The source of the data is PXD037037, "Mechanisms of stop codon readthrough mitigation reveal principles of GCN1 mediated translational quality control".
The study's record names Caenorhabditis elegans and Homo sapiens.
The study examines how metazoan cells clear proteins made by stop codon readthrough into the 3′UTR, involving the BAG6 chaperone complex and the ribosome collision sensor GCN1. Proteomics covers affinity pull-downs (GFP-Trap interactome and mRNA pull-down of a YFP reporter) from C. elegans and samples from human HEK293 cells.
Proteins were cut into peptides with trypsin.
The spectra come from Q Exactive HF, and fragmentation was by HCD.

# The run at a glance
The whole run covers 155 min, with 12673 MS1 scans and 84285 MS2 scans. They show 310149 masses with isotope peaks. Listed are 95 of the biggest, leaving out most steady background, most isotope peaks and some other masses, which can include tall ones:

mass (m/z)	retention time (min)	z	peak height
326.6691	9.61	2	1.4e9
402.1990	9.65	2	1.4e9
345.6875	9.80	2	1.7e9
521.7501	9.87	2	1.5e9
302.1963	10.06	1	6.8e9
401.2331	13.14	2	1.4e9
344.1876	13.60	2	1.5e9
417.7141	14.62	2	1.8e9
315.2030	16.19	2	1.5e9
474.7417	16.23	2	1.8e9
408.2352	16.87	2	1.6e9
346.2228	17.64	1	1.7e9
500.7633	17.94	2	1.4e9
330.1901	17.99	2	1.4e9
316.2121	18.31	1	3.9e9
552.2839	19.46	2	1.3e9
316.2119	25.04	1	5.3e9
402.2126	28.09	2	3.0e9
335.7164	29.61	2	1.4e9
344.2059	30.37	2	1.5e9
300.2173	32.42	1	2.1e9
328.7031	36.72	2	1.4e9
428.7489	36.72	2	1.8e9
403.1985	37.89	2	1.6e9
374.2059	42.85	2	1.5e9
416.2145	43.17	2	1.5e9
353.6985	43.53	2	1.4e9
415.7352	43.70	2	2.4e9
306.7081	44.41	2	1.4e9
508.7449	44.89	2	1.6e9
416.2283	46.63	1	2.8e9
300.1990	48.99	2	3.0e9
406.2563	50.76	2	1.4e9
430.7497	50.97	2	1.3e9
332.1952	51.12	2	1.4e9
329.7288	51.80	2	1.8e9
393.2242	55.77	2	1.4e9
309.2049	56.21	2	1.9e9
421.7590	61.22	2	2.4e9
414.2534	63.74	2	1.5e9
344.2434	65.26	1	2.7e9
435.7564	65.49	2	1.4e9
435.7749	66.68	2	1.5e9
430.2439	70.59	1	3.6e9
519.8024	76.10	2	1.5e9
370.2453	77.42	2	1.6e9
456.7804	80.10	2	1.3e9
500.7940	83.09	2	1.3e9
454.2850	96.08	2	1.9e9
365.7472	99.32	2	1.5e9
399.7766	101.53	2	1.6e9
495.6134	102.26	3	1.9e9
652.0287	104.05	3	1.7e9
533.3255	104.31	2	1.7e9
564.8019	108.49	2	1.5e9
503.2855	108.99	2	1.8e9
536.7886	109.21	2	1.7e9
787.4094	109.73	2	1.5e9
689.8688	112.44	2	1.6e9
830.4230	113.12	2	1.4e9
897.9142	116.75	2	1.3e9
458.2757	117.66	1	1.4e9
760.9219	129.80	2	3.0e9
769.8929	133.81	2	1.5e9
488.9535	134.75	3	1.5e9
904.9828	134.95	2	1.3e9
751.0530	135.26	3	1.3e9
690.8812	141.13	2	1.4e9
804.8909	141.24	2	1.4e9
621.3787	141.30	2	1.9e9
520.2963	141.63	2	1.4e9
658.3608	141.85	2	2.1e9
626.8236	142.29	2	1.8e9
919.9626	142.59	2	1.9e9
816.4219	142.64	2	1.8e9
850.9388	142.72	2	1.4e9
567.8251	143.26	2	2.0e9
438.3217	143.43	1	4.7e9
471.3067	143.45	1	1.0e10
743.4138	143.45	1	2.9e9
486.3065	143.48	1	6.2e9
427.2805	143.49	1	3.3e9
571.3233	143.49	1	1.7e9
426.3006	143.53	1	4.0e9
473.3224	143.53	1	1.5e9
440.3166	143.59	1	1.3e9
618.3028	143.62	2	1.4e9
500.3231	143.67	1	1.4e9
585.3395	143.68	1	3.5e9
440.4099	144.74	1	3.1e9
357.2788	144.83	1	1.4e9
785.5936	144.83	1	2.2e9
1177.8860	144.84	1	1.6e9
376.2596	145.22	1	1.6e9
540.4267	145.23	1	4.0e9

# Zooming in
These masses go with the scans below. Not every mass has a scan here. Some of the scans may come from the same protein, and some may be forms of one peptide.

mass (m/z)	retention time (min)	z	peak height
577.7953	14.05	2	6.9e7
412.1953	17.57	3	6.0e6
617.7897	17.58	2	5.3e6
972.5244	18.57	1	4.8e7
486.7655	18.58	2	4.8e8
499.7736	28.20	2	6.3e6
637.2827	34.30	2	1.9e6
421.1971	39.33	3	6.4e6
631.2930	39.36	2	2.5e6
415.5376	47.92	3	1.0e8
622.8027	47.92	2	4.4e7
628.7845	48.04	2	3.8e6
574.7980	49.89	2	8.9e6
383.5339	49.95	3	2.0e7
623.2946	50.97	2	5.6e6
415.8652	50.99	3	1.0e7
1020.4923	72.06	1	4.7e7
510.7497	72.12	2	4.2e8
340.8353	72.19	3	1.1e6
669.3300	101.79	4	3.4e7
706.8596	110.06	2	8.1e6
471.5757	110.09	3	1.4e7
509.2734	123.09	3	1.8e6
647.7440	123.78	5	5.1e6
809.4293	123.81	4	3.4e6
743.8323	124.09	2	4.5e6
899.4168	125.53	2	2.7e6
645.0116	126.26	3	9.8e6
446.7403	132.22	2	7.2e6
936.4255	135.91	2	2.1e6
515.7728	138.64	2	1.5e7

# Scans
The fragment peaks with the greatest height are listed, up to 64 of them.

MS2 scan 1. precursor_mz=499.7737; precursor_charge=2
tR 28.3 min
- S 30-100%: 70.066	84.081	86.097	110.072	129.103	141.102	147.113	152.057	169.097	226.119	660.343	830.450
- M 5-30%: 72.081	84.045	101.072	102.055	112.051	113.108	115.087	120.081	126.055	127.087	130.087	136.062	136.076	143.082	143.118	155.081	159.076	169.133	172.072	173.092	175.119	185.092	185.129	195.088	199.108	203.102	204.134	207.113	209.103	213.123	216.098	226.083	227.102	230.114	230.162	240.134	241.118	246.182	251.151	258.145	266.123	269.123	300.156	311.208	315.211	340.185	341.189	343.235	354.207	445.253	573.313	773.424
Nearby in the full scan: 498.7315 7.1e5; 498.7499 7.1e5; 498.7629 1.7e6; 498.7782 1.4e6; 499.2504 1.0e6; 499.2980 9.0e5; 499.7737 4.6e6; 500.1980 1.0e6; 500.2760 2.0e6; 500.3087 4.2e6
Explained peaks: 70.066 [a1], 84.045 [imm Q-NH3], 86.097 [imm L/I], 101.072 [imm Q], 141.102 [a2], 169.097 [b2], 175.119 [y1], 216.098 [int SQ], 226.119 [b3], 240.134 [int GIS-H2O], 258.145 [int GIS], 445.253 [y4], 573.313 [y5], 660.343 [y6], 773.424 [y7], 830.450 [y8]
ID: (+26.02)-AAGISQAQAR
Certainty: leaning
Source protein: Large ribosomal subunit protein eL13 (rpl-13, P91128), if the peptide is right

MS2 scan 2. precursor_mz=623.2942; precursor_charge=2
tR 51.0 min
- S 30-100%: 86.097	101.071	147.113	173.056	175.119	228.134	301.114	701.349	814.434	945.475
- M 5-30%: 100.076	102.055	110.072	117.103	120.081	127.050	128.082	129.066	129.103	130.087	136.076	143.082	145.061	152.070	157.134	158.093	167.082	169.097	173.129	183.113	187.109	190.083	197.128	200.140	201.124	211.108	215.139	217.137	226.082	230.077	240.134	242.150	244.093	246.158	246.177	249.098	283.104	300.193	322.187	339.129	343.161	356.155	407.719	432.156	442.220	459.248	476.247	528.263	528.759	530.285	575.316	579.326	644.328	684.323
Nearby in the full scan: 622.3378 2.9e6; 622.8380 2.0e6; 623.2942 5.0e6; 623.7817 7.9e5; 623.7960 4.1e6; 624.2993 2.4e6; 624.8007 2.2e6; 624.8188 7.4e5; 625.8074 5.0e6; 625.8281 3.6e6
Explained peaks: 86.097 [imm L/I], 101.071 [imm Q], 110.072 [imm H], 120.081 [imm F], 145.061 [a2], 158.093 [y1-NH3], 173.056 [b2], 175.119 [y1], 244.093 [int N(+0.98)Q], 283.104 [b3-H2O], 301.114 [b3], 322.187 [y2], 407.719 [y7^2], 432.156 [b4], 442.220 [y3-NH3], 459.248 [y3], 528.759 [y9-NH3^2], 530.285 [y4], 644.328 [y5], 684.323 [y6-NH3], 701.349 [y6], 814.434 [y7], 945.475 [y8]
ID: GN(+0.98)QMLGNAHFR
Certainty: confident
Source protein: Large ribosomal subunit protein eL13 (rpl-13, P91128)

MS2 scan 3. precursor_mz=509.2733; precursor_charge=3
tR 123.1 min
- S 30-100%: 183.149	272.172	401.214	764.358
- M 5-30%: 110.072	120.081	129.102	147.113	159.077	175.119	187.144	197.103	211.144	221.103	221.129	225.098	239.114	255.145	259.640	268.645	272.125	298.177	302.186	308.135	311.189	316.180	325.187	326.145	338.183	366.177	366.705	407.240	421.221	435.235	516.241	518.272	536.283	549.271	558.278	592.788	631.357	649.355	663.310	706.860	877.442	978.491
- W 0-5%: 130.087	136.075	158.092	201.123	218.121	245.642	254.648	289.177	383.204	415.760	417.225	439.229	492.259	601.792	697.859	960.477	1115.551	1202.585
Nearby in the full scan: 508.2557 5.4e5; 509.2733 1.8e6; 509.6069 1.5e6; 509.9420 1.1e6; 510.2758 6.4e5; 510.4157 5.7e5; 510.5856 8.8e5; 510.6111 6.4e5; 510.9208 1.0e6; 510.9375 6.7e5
Explained peaks: 110.072 [imm H], 120.081 [imm F], 158.092 [y1-NH3], 175.119 [y1], 183.149 [a2], 197.103 [int SH-CO], 201.123 [int LS], 211.144 [b2], 221.103 [int HT-H2O], 225.098 [int SH], 239.114 [int HT], 255.145 [y2-NH3], 272.172 [y2], 298.177 [int PLS], 308.135 [int SHT-H2O], 316.180 [b6-H2O^2], 325.187 [b6^2], 326.145 [int SHT], 338.183 [int LSH], 383.204 [y3-H2O], 401.214 [y3], 435.235 [int PLSH], 439.229 [y7^2], 516.241 [y4], 536.283 [int PLSHT], 549.271 [y9-H2O^2], 558.278 [y9^2], 592.788 [y10-H2O^2], 601.792 [y10^2], 631.357 [b6-H2O], 663.310 [y5], 697.859 [y12-H2O^2], 706.860 [y12^2], 764.358 [y6], 877.442 [y7], 960.477 [y8-H2O], 978.491 [y8], 1115.551 [y9], 1202.585 [y10]
ID: LPLSHTITFDEPR
Certainty: confident
Source protein: Large ribosomal subunit protein eL13 (rpl-13, P91128)

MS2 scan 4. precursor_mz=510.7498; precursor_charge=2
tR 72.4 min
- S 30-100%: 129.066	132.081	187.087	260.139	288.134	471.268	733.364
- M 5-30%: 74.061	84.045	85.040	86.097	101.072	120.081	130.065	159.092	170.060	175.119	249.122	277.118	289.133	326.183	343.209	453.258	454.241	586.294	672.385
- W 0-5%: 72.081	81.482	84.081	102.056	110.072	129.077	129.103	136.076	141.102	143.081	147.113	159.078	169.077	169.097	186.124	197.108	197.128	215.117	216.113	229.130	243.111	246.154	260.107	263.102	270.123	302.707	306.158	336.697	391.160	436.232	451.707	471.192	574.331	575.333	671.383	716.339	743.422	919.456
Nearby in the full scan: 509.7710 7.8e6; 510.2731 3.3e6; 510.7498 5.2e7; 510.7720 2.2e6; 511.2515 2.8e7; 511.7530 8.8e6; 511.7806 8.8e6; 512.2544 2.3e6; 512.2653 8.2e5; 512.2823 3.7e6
Explained peaks: 74.061 [a1], 84.045 [imm Q-NH3], 101.072 [imm Q], 120.081 [imm F], 141.102 [int PA-CO], 159.092 [imm W], 169.097 [int PA], 175.119 [y1], 229.130 [y2-NH3], 246.154 [y2], 260.139 [a2], 263.102 [int FD], 270.123 [b2-H2O], 288.134 [b2], 326.183 [y3-NH3], 343.209 [y3], 391.160 [int FDQ], 451.707 [y7-NH3^2], 453.258 [y4-H2O], 454.241 [y4-NH3], 471.268 [y4], 586.294 [y5], 716.339 [y6-NH3], 733.364 [y6]
ID: TWFDQPAR
Certainty: confident
Source protein: Large ribosomal subunit protein eL13 (rpl-13, P91128)

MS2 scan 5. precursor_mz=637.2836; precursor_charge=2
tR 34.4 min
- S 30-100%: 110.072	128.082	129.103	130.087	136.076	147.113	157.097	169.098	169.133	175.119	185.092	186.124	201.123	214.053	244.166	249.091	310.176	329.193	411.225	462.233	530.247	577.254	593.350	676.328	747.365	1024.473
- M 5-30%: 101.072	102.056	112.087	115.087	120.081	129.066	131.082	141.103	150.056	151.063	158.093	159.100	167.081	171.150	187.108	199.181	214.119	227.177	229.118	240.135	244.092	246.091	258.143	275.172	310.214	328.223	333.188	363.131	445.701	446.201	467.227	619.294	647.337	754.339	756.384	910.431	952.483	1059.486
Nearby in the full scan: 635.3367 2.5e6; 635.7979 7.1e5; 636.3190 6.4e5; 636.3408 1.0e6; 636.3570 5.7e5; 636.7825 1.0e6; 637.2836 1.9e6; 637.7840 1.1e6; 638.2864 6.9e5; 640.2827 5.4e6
Explained peaks: 102.056 [imm E], 112.087 [imm R-NH3], 136.076 [imm Y], 158.093 [y1-NH3], 175.119 [y1], 185.092 [b2-CH4SO], 249.091 [b2], 333.188 [y3], 363.131 [b3], 462.233 [y4], 577.254 [y5], 676.328 [y6], 747.365 [y7], 910.431 [y8], 1024.473 [y9]
ID: TM(+15.99)NYAVDETGR via the M+1 peak
Certainty: confident
Source protein: Choline/carnitine acyltransferase domain-containing protein (cpt-5, G5EG54)

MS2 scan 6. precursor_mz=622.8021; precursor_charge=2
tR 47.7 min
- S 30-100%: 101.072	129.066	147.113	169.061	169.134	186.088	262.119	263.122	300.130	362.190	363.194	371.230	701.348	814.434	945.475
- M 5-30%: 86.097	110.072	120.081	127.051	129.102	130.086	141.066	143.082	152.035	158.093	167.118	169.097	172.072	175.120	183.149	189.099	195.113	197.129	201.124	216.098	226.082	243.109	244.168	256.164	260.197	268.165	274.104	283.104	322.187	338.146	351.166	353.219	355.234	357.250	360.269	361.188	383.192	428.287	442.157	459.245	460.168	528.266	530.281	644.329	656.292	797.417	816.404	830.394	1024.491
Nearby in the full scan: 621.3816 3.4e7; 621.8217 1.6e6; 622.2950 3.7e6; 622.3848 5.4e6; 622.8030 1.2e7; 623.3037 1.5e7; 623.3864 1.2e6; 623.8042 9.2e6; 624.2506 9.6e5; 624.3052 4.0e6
Relative to scan 2, this peptide measures about 0.98 Da lighter. Recurring here: scan 2's y1, y2, y3, y4, y5, y6, y7 and y8. Moved by the same mass: that scan's b2 to 172.072, b3 to 300.130.
Explained peaks: 86.097 [imm L/I], 101.072 [imm Q], 110.072 [imm H], 120.081 [imm F], 158.093 [y1-NH3], 172.072 [b2], 175.120 [y1], 243.109 [int GNA], 283.104 [b3-NH3], 300.130 [b3], 322.187 [y2], 459.245 [y3], 530.281 [y4], 644.329 [y5], 701.348 [y6], 814.434 [y7], 945.475 [y8]
ID: GNQMLGNAHFR
Certainty: confident
Source protein: Large ribosomal subunit protein eL13 (rpl-13, P91128)

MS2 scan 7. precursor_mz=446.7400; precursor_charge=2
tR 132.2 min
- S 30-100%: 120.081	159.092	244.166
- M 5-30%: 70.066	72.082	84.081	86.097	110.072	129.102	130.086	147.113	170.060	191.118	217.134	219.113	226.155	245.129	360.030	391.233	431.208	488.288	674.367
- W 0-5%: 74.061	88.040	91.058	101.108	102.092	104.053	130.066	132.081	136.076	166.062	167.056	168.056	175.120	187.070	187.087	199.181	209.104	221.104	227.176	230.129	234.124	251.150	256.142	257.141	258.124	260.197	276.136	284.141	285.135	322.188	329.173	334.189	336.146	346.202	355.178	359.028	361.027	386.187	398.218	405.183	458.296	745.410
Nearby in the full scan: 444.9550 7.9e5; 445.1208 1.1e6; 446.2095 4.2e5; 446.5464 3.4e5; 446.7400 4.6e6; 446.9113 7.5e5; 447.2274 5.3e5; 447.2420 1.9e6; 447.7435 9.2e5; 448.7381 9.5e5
Explained peaks: 70.066 [imm P], 84.081 [imm K-NH3], 101.108 [imm K], 120.081 [imm F], 129.102 [y1-H2O], 130.086 [y1-NH3], 147.113 [y1], 159.092 [imm W], 191.118 [a2], 217.134 [int PF-CO], 219.113 [b2], 226.155 [y2-H2O], 230.129 [int AW-CO], 244.166 [y2], 245.129 [int PF], 256.142 [int WP-CO], 258.124 [int AW], 284.141 [int WP], 329.173 [y5-NH3^2], 355.178 [int AWP], 391.233 [y3], 431.208 [int WPF], 488.288 [y4], 674.367 [y5], 745.410 [y6]
ID: FAWPFPK
Certainty: confident
Source protein: Tafazzin family protein (acl-3, Q23598)

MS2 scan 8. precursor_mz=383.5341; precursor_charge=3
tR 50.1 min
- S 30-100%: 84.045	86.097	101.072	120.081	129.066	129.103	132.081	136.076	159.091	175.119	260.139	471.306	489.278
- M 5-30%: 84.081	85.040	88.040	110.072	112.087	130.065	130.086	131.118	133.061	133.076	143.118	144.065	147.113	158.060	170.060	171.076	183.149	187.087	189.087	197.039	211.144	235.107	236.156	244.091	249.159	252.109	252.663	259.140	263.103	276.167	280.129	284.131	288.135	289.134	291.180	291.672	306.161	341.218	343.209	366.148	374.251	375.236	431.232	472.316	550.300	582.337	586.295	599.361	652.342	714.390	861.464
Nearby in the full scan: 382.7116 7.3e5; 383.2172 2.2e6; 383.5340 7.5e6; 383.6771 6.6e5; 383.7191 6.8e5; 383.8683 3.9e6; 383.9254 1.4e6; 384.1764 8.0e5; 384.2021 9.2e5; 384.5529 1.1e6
Relative to scan 4, the neutral mass is about 128.10 Da heavier. Recurring here: that scan's b2. Shifted by that mass: scan 4's y2 to 374.251 (y3 here), y3 to 471.306 (y4 here), y4 to 599.361 (y5 here), y5 to 714.390 (y6 here), y6 to 861.464 (y7 here).
Explained peaks: 84.045 [imm Q-NH3], 84.081 [imm K-NH3], 88.040 [imm D], 101.072 [imm Q], 112.087 [imm R-NH3], 120.081 [imm F], 129.103 [y1-H2O], 130.086 [y1-NH3], 147.113 [y1], 159.091 [imm W], 236.156 [y4^2], 260.139 [a2], 288.135 [b2], 291.672 [y5-NH3^2], 374.251 [y3], 431.232 [y7^2], 471.306 [y4], 582.337 [y5-NH3], 599.361 [y5], 714.390 [y6], 861.464 [y7]
ID: TWFDQPARK
Certainty: confident
Source protein: Large ribosomal subunit protein eL13 (rpl-13, P91128)

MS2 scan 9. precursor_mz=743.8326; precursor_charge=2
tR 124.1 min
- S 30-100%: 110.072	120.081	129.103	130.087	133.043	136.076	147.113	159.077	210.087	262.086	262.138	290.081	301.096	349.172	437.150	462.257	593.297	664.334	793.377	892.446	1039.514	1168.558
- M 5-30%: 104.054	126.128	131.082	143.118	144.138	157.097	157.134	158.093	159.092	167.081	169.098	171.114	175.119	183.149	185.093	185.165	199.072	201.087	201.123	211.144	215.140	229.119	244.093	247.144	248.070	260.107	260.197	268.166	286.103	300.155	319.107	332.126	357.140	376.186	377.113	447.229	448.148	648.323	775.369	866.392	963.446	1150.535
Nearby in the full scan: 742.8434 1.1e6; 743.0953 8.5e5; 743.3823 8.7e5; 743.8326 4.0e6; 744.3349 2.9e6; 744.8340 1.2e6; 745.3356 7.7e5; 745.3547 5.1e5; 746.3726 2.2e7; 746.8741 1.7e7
Explained peaks: 104.054 [imm M], 120.081 [imm F], 129.103 [y1-H2O], 130.087 [y1-NH3], 131.082 [a2], 133.043 [imm C(cam)], 147.113 [y1], 159.077 [b2], 201.087 [int EA], 201.123 [int LS], 229.119 [int VE], 247.144 [int FV], 248.070 [int SC(+57.02)], 262.086 [int C(+57.02)E-CO], 262.138 [y2], 290.081 [int C(+57.02)E], 300.155 [int VEA], 301.096 [b3-H2O], 319.107 [b3], 332.126 [int EAM], 349.172 [y3], 376.186 [int EFV], 377.113 [int SC(+57.02)E], 437.150 [int C(+57.02)EF], 448.148 [b4], 462.257 [y4], 593.297 [y5], 664.334 [y6], 775.369 [y7-H2O], 793.377 [y7], 892.446 [y8], 1039.514 [y9], 1168.558 [y10]
ID: ASC(+57.02)EFVEAMLSDK
Certainty: confident
Source protein: Choline/carnitine acyltransferase domain-containing protein (cpt-5, G5EG54)

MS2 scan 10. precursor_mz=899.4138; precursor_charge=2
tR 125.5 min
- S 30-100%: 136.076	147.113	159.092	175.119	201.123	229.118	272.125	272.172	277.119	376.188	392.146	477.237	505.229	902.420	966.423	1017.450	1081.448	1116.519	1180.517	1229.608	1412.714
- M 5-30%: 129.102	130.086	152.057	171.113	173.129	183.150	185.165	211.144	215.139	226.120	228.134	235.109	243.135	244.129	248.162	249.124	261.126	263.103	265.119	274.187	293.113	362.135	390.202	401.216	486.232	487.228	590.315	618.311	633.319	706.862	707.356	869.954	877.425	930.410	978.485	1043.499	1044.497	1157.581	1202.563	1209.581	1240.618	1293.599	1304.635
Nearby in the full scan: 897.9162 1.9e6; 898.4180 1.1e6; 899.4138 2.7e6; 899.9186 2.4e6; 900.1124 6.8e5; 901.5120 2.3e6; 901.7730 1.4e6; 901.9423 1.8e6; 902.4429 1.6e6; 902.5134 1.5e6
Explained peaks: 175.119 [y1], 201.123 [a2], 229.118 [b2], 272.125 [int VDG], 376.188 [b3], 390.202 [int FEI], 392.146 [int DFE], 477.237 [a4], 505.229 [b4], 590.315 [a5], 618.311 [b5], 633.319 [y5], 902.420 [y8-CH4SO], 966.423 [y8], 1017.450 [y9-CH4SO], 1081.448 [y9], 1116.519 [y10-CH4SO], 1180.517 [y10], 1229.608 [y11-CH4SO], 1293.599 [y11]
ID: LDFEIVDGM(+15.99)ESEIER
Certainty: confident
Source protein: Choline/carnitine acyltransferase domain-containing protein (cpt-5, G5EG54)

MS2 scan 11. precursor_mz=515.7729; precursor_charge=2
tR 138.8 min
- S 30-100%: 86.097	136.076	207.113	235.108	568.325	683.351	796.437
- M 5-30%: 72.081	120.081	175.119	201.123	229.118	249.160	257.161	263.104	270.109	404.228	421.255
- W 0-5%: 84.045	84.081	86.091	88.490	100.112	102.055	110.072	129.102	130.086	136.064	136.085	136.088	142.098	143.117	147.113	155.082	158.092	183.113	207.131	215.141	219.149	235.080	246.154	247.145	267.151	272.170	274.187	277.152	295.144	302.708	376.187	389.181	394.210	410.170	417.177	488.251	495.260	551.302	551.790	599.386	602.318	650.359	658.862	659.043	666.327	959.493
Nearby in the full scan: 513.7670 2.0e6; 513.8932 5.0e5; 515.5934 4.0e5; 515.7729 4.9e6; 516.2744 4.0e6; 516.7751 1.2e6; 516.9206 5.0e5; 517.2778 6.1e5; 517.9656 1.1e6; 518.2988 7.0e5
Explained peaks: 72.081 [imm V], 86.097 [imm L/I], 120.081 [imm F], 136.076 [imm Y], 158.092 [y1-NH3], 175.119 [y1], 201.123 [int LD-CO], 207.113 [a2], 219.149 [int FV-CO], 229.118 [int LD], 235.108 [b2], 247.145 [int FV], 257.161 [y2-NH3], 263.104 [int DF], 267.151 [int FF-CO], 274.187 [y2], 295.144 [int FF], 376.187 [int LDF], 394.210 [int FFV], 404.228 [y3-NH3], 410.170 [int DFF], 421.255 [y3], 551.302 [y4-NH3], 568.325 [y4], 666.327 [y5-NH3], 683.351 [y5], 796.437 [y6], 959.493 [y7]
ID: AYLDFFVR
Certainty: confident
Source protein: 26S proteasome non-ATPase regulatory subunit 1 (rpn-2, Q18115)

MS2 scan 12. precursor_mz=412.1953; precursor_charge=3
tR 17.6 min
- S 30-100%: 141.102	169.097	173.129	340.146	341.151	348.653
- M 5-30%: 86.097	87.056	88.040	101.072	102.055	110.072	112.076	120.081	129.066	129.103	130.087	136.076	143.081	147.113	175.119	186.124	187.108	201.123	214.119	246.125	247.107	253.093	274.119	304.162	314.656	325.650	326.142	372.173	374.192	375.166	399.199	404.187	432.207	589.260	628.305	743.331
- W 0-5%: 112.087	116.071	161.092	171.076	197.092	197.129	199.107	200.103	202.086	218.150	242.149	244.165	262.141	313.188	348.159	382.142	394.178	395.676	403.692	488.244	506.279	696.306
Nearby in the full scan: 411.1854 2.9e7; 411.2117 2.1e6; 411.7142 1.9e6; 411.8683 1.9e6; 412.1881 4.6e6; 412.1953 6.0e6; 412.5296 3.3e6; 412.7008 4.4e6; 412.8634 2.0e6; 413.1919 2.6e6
Explained peaks: 88.040 [imm D], 101.072 [a1], 110.072 [imm H], 129.103 [y1-H2O], 130.087 [y1-NH3], 136.076 [imm Y], 147.113 [y1], 200.103 [y3^2], 262.141 [y2], 274.119 [b2-H2O], 314.656 [y5^2], 372.173 [y6^2], 375.166 [b3-H2O], 399.199 [y3], 589.260 [b5-H2O], 628.305 [y5], 743.331 [y6]
ID: QYTVDTQHDK
Certainty: confident
Source protein: 26S proteasome non-ATPase regulatory subunit 1 (rpn-2, Q18115)

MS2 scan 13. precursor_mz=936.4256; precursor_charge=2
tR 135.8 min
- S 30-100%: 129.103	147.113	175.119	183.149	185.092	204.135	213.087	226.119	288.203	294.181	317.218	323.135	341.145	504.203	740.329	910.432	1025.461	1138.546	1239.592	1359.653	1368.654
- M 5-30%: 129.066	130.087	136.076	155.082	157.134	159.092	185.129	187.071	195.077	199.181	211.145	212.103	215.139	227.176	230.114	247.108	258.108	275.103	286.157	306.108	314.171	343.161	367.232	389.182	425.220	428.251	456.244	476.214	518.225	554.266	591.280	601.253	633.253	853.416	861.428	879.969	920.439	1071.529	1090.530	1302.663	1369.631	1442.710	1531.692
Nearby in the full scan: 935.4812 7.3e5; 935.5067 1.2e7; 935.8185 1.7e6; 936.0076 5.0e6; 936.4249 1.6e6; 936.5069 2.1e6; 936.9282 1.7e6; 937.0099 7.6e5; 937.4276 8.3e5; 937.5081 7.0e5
Explained peaks: 129.103 [y1-H2O], 130.087 [y1-NH3], 136.076 [imm Y], 147.113 [y1], 185.092 [a2], 187.071 [int GE], 195.077 [b2-H2O], 213.087 [b2], 215.139 [int TL], 226.119 [int PQ], 294.181 [y2], 323.135 [b3-H2O], 341.145 [b3], 343.161 [int N(+0.98)GLG], 389.182 [int PQY], 425.220 [y3], 476.214 [a4], 504.203 [b4], 518.225 [int PQYE], 554.266 [y4], 633.253 [b5], 740.329 [y6], 853.416 [y7], 910.432 [y8], 1025.461 [y9], 1138.546 [y10], 1239.592 [y11], 1531.692 [y13]
ID: DPQYETLN(+0.98)GLGEEMFK
Certainty: confident
Source protein: Uncharacterized protein (CELE_F47B3.4, O01553)

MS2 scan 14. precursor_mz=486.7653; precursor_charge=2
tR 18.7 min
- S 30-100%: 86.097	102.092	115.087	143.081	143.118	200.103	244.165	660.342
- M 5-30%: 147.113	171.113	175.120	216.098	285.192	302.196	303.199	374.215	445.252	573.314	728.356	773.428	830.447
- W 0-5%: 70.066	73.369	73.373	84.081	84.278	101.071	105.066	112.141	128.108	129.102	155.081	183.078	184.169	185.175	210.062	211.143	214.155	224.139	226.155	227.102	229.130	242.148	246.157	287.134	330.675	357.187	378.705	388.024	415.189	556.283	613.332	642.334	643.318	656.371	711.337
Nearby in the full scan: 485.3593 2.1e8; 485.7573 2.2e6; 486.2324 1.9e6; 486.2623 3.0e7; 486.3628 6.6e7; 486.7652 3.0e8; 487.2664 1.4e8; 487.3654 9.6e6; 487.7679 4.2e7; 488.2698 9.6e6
Explained peaks: 86.097 [imm L/I], 101.071 [imm Q], 115.087 [a2], 143.081 [b2], 143.118 [int GI-CO], 171.113 [int GI], 175.120 [y1], 200.103 [b3], 216.098 [int SQ], 229.130 [y2-NH3], 242.148 [int AGI], 246.157 [y2], 287.134 [int SQA], 330.675 [y6^2], 357.187 [y3-NH3], 374.215 [y3], 378.705 [y7-NH3^2], 445.252 [y4], 556.283 [y5-NH3], 573.314 [y5], 642.334 [y6-H2O], 643.318 [y6-NH3], 660.342 [y6], 773.428 [y7], 830.447 [y8]
ID: AAGISQAQAR
Certainty: confident
Source protein: Large ribosomal subunit protein eL13 (rpl-13, P91128)

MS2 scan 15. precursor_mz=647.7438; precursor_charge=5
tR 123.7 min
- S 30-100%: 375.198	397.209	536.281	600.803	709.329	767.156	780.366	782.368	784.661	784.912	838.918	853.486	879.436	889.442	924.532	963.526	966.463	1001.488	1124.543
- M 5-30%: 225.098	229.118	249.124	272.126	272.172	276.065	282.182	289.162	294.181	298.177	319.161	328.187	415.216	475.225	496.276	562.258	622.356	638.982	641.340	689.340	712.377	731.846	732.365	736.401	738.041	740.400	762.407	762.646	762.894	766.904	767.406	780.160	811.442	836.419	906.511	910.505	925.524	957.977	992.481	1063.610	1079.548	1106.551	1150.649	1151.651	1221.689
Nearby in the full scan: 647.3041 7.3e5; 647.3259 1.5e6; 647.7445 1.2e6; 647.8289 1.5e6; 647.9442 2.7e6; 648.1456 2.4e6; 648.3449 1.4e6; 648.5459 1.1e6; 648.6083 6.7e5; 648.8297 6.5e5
Explained peaks: 272.126 [int GDV], 298.177 [int PLS], 328.187 [int DVL], 375.198 [y3], 536.281 [y9^2], 600.803 [y10^2], 638.982 [y16^3], 731.846 [y12^2], 738.041 [y19^3], 782.368 [y13^2], 811.442 [b8], 838.918 [y14^2], 889.442 [y15^2], 910.505 [b9], 957.977 [y16^2], 992.481 [y17-H2O^2], 1001.488 [y17^2], 1106.551 [y19^2]
ID: VAAQLRGDVLPLSHTITFDEPRQVTDAER
Certainty: fairly confident
Source protein: Large ribosomal subunit protein eL13 (rpl-13, P91128)

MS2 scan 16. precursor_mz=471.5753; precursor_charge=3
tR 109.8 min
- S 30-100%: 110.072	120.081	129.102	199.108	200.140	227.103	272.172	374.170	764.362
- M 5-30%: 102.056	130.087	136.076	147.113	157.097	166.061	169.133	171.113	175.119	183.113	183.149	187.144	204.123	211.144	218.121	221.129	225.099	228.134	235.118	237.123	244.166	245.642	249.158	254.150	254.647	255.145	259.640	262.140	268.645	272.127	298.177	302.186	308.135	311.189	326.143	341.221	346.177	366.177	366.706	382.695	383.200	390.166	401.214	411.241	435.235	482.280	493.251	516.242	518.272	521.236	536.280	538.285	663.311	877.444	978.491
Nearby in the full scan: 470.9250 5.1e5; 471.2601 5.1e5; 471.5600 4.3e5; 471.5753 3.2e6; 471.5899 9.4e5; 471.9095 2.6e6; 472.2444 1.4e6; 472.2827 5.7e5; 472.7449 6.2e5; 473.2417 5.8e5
Relative to scan 3, the neutral mass is about 113.09 Da lighter. Recurring here: scan 3's y1, y2, y3, y4, y5, y6, y7 and y8. Shifted by that mass, divided by the ion's charge: that scan's b6^2 to 268.645 (b5^2 here).
Explained peaks: 102.056 [imm E], 110.072 [imm H], 120.081 [imm F], 175.119 [y1], 183.149 [a2], 199.108 [int EP-CO], 211.144 [b2], 218.121 [b4^2], 225.099 [int SH], 227.103 [int EP], 255.145 [y2-NH3], 259.640 [b5-H2O^2], 268.645 [b5^2], 272.172 [y2], 298.177 [b3], 308.135 [int SHT-H2O], 326.143 [int SHT], 366.706 [b7-H2O^2], 374.170 [y6-NH3^2], 383.200 [y3-H2O], 401.214 [y3], 435.235 [b4], 516.242 [y4], 518.272 [b5-H2O], 536.280 [b5], 663.311 [y5], 764.362 [y6], 877.444 [y7], 978.491 [y8]
ID: PLSHTITFDEPR
Certainty: fairly confident
Source protein: Large ribosomal subunit protein eL13 (rpl-13, P91128)

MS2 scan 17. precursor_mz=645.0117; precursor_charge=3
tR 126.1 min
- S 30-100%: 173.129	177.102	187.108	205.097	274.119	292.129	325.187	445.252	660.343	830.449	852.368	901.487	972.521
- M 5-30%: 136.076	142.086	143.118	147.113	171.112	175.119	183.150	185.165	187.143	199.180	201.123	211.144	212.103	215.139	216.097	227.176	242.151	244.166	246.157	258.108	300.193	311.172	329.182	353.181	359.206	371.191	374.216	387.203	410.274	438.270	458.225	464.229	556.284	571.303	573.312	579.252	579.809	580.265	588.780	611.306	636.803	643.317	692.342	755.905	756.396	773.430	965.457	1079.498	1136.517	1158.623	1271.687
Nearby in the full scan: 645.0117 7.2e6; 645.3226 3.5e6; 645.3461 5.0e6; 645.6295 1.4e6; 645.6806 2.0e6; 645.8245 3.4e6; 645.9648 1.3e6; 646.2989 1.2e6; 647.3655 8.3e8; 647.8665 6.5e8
Relative to scan 14, this peptide measures about 960.50 Da heavier. Shared peaks include that scan's y1, y2, y3, y4, y5, y6, y7 and y8.
Explained peaks: 143.118 [int GI-CO], 171.112 [int GI], 173.129 [int SL-CO], 175.119 [y1], 177.102 [a2], 201.123 [int SL], 205.097 [b2], 216.097 [int SQ], 242.151 [int LQ], 246.157 [y2], 258.108 [int QE], 274.119 [b3-H2O], 292.129 [b3], 300.193 [int LK(+58.01)], 311.172 [int SLQ-H2O], 329.182 [int SLQ], 353.181 [int LQE-H2O], 371.191 [int LQE], 374.216 [y3], 387.203 [b4-H2O], 445.252 [y4], 458.225 [int SLQE], 556.284 [y5-NH3], 571.303 [y11-NH3^2], 573.312 [y5], 643.317 [y6-NH3], 660.343 [y6], 755.905 [y14-H2O^2], 756.396 [y7-NH3], 773.430 [y7], 830.449 [y8], 901.487 [y9], 972.521 [y10], 1158.623 [y11]
ID: GFSLQELK(+58.01)AAGISQAQAR
Certainty: leaning
Source protein: Large ribosomal subunit protein eL13 (rpl-13, P91128), if the peptide is right

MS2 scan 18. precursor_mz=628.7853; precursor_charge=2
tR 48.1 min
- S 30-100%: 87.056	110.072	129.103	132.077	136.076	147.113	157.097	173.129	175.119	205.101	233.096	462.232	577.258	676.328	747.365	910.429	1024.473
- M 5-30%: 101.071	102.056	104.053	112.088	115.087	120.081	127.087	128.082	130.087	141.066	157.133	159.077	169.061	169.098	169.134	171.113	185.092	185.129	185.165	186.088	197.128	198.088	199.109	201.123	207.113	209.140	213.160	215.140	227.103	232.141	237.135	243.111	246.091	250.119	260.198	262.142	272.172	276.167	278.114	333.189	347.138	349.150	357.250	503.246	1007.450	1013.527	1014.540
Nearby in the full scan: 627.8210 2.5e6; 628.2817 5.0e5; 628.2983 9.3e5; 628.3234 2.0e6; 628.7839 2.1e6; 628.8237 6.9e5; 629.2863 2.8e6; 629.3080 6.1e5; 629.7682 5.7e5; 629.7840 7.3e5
Explained peaks: 87.056 [imm N], 102.056 [imm E], 104.053 [imm M], 112.088 [imm R-NH3], 136.076 [imm Y], 175.119 [y1], 205.101 [a2], 232.141 [y2], 233.096 [b2], 333.189 [y3], 347.138 [b3], 349.150 [int NYA], 462.232 [y4], 577.258 [y5], 676.328 [y6], 747.365 [y7], 910.429 [y8], 1007.450 [y9-NH3], 1024.473 [y9]
ID: TMNYAVDETGR
Certainty: confident
Source protein: Choline/carnitine acyltransferase domain-containing protein (cpt-5, G5EG54)

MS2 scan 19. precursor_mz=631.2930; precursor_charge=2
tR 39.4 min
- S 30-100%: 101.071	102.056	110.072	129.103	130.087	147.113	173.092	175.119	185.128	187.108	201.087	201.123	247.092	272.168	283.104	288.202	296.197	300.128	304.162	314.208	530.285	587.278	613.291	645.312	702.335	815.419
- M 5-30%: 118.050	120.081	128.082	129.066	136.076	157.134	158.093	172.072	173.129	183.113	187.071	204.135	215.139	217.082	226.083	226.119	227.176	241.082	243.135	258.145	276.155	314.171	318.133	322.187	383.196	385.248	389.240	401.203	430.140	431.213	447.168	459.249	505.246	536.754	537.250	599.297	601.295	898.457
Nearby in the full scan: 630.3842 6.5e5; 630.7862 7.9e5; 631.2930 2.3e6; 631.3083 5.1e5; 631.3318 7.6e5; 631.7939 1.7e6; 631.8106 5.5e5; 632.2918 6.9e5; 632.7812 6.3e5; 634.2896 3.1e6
Against scan 2, this peptide measures about 16.00 Da heavier. Shared peaks include scan 2's y1, y2, y3 and y4.
Explained peaks: 101.071 [imm Q], 110.072 [imm H], 120.081 [imm F], 158.093 [y1-NH3], 172.072 [b2], 175.119 [y1], 283.104 [b3-NH3], 300.128 [b3], 322.187 [y2], 430.140 [b4-NH3], 447.168 [b4], 459.249 [y3], 530.285 [y4], 537.250 [y9-NH3^2], 599.297 [parent-CH4SO^2], 645.312 [y5], 702.335 [y6], 815.419 [y7], 898.457 [y8-CH4SO]
ID: GNQM(+15.99)LGN(+0.98)AHFR
Certainty: confident
Source protein: Large ribosomal subunit protein eL13 (rpl-13, P91128)

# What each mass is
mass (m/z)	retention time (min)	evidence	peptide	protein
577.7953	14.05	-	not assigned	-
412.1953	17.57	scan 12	QYTVDTQHDK	rpn-2
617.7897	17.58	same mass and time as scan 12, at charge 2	QYTVDTQHDK	rpn-2
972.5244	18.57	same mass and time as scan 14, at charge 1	AAGISQAQAR	rpl-13
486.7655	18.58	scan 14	AAGISQAQAR	rpl-13
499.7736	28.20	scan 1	(+26.02)-AAGISQAQAR (uncertain)	rpl-13, if the peptide is right
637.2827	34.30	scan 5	TM(+15.99)NYAVDETGR via the M+1 peak	cpt-5
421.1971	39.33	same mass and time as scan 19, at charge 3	GNQM(+15.99)LGN(+0.98)AHFR	rpl-13
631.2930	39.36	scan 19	GNQM(+15.99)LGN(+0.98)AHFR	rpl-13
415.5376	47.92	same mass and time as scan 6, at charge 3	GNQMLGNAHFR	rpl-13
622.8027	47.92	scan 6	GNQMLGNAHFR	rpl-13
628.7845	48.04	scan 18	TMNYAVDETGR	cpt-5
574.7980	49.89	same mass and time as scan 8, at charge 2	TWFDQPARK	rpl-13
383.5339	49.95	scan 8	TWFDQPARK	rpl-13
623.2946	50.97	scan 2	GN(+0.98)QMLGNAHFR	rpl-13
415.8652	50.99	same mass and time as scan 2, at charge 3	GN(+0.98)QMLGNAHFR	rpl-13
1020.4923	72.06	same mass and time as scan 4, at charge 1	TWFDQPAR	rpl-13
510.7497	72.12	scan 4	TWFDQPAR	rpl-13
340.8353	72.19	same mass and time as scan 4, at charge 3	TWFDQPAR	rpl-13
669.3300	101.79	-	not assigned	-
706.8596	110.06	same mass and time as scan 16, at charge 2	PLSHTITFDEPR	rpl-13
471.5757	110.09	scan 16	PLSHTITFDEPR	rpl-13
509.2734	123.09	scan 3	LPLSHTITFDEPR	rpl-13
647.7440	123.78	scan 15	VAAQLRGDVLPLSHTITFDEPRQVTDAER	rpl-13
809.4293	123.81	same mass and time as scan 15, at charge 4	VAAQLRGDVLPLSHTITFDEPRQVTDAER	rpl-13
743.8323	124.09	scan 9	ASC(+57.02)EFVEAMLSDK	cpt-5
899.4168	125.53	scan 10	LDFEIVDGM(+15.99)ESEIER	cpt-5
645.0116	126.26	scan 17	GFSLQELK(+58.01)AAGISQAQAR (uncertain)	rpl-13, if the peptide is right
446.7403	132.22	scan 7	FAWPFPK	acl-3
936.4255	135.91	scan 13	DPQYETLN(+0.98)GLGEEMFK	Uncharacterized protein (O01553)
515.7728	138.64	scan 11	AYLDFFVR	rpn-2

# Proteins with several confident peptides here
- Scans 2, 3, 4, 6, 8, 14, 15, 16 and 19: 7 peptides of Large ribosomal subunit protein eL13 (rpl-13, P91128). These scans cover residues 5-15, 24-32, 83-92 and 146-174 of its 207 residues. Scans 1 and 17 may belong here too.
- Scans 5, 9, 10 and 18: 3 peptides of Choline/carnitine acyltransferase domain-containing protein (cpt-5, G5EG54). These scans cover residues 421-431, 489-503 and 582-594 of its 735 residues.
- Scans 11 and 12: 2 peptides of 26S proteasome non-ATPase regulatory subunit 1 (rpn-2, Q18115). These scans cover residues 314-321 and 512-521 of its 965 residues.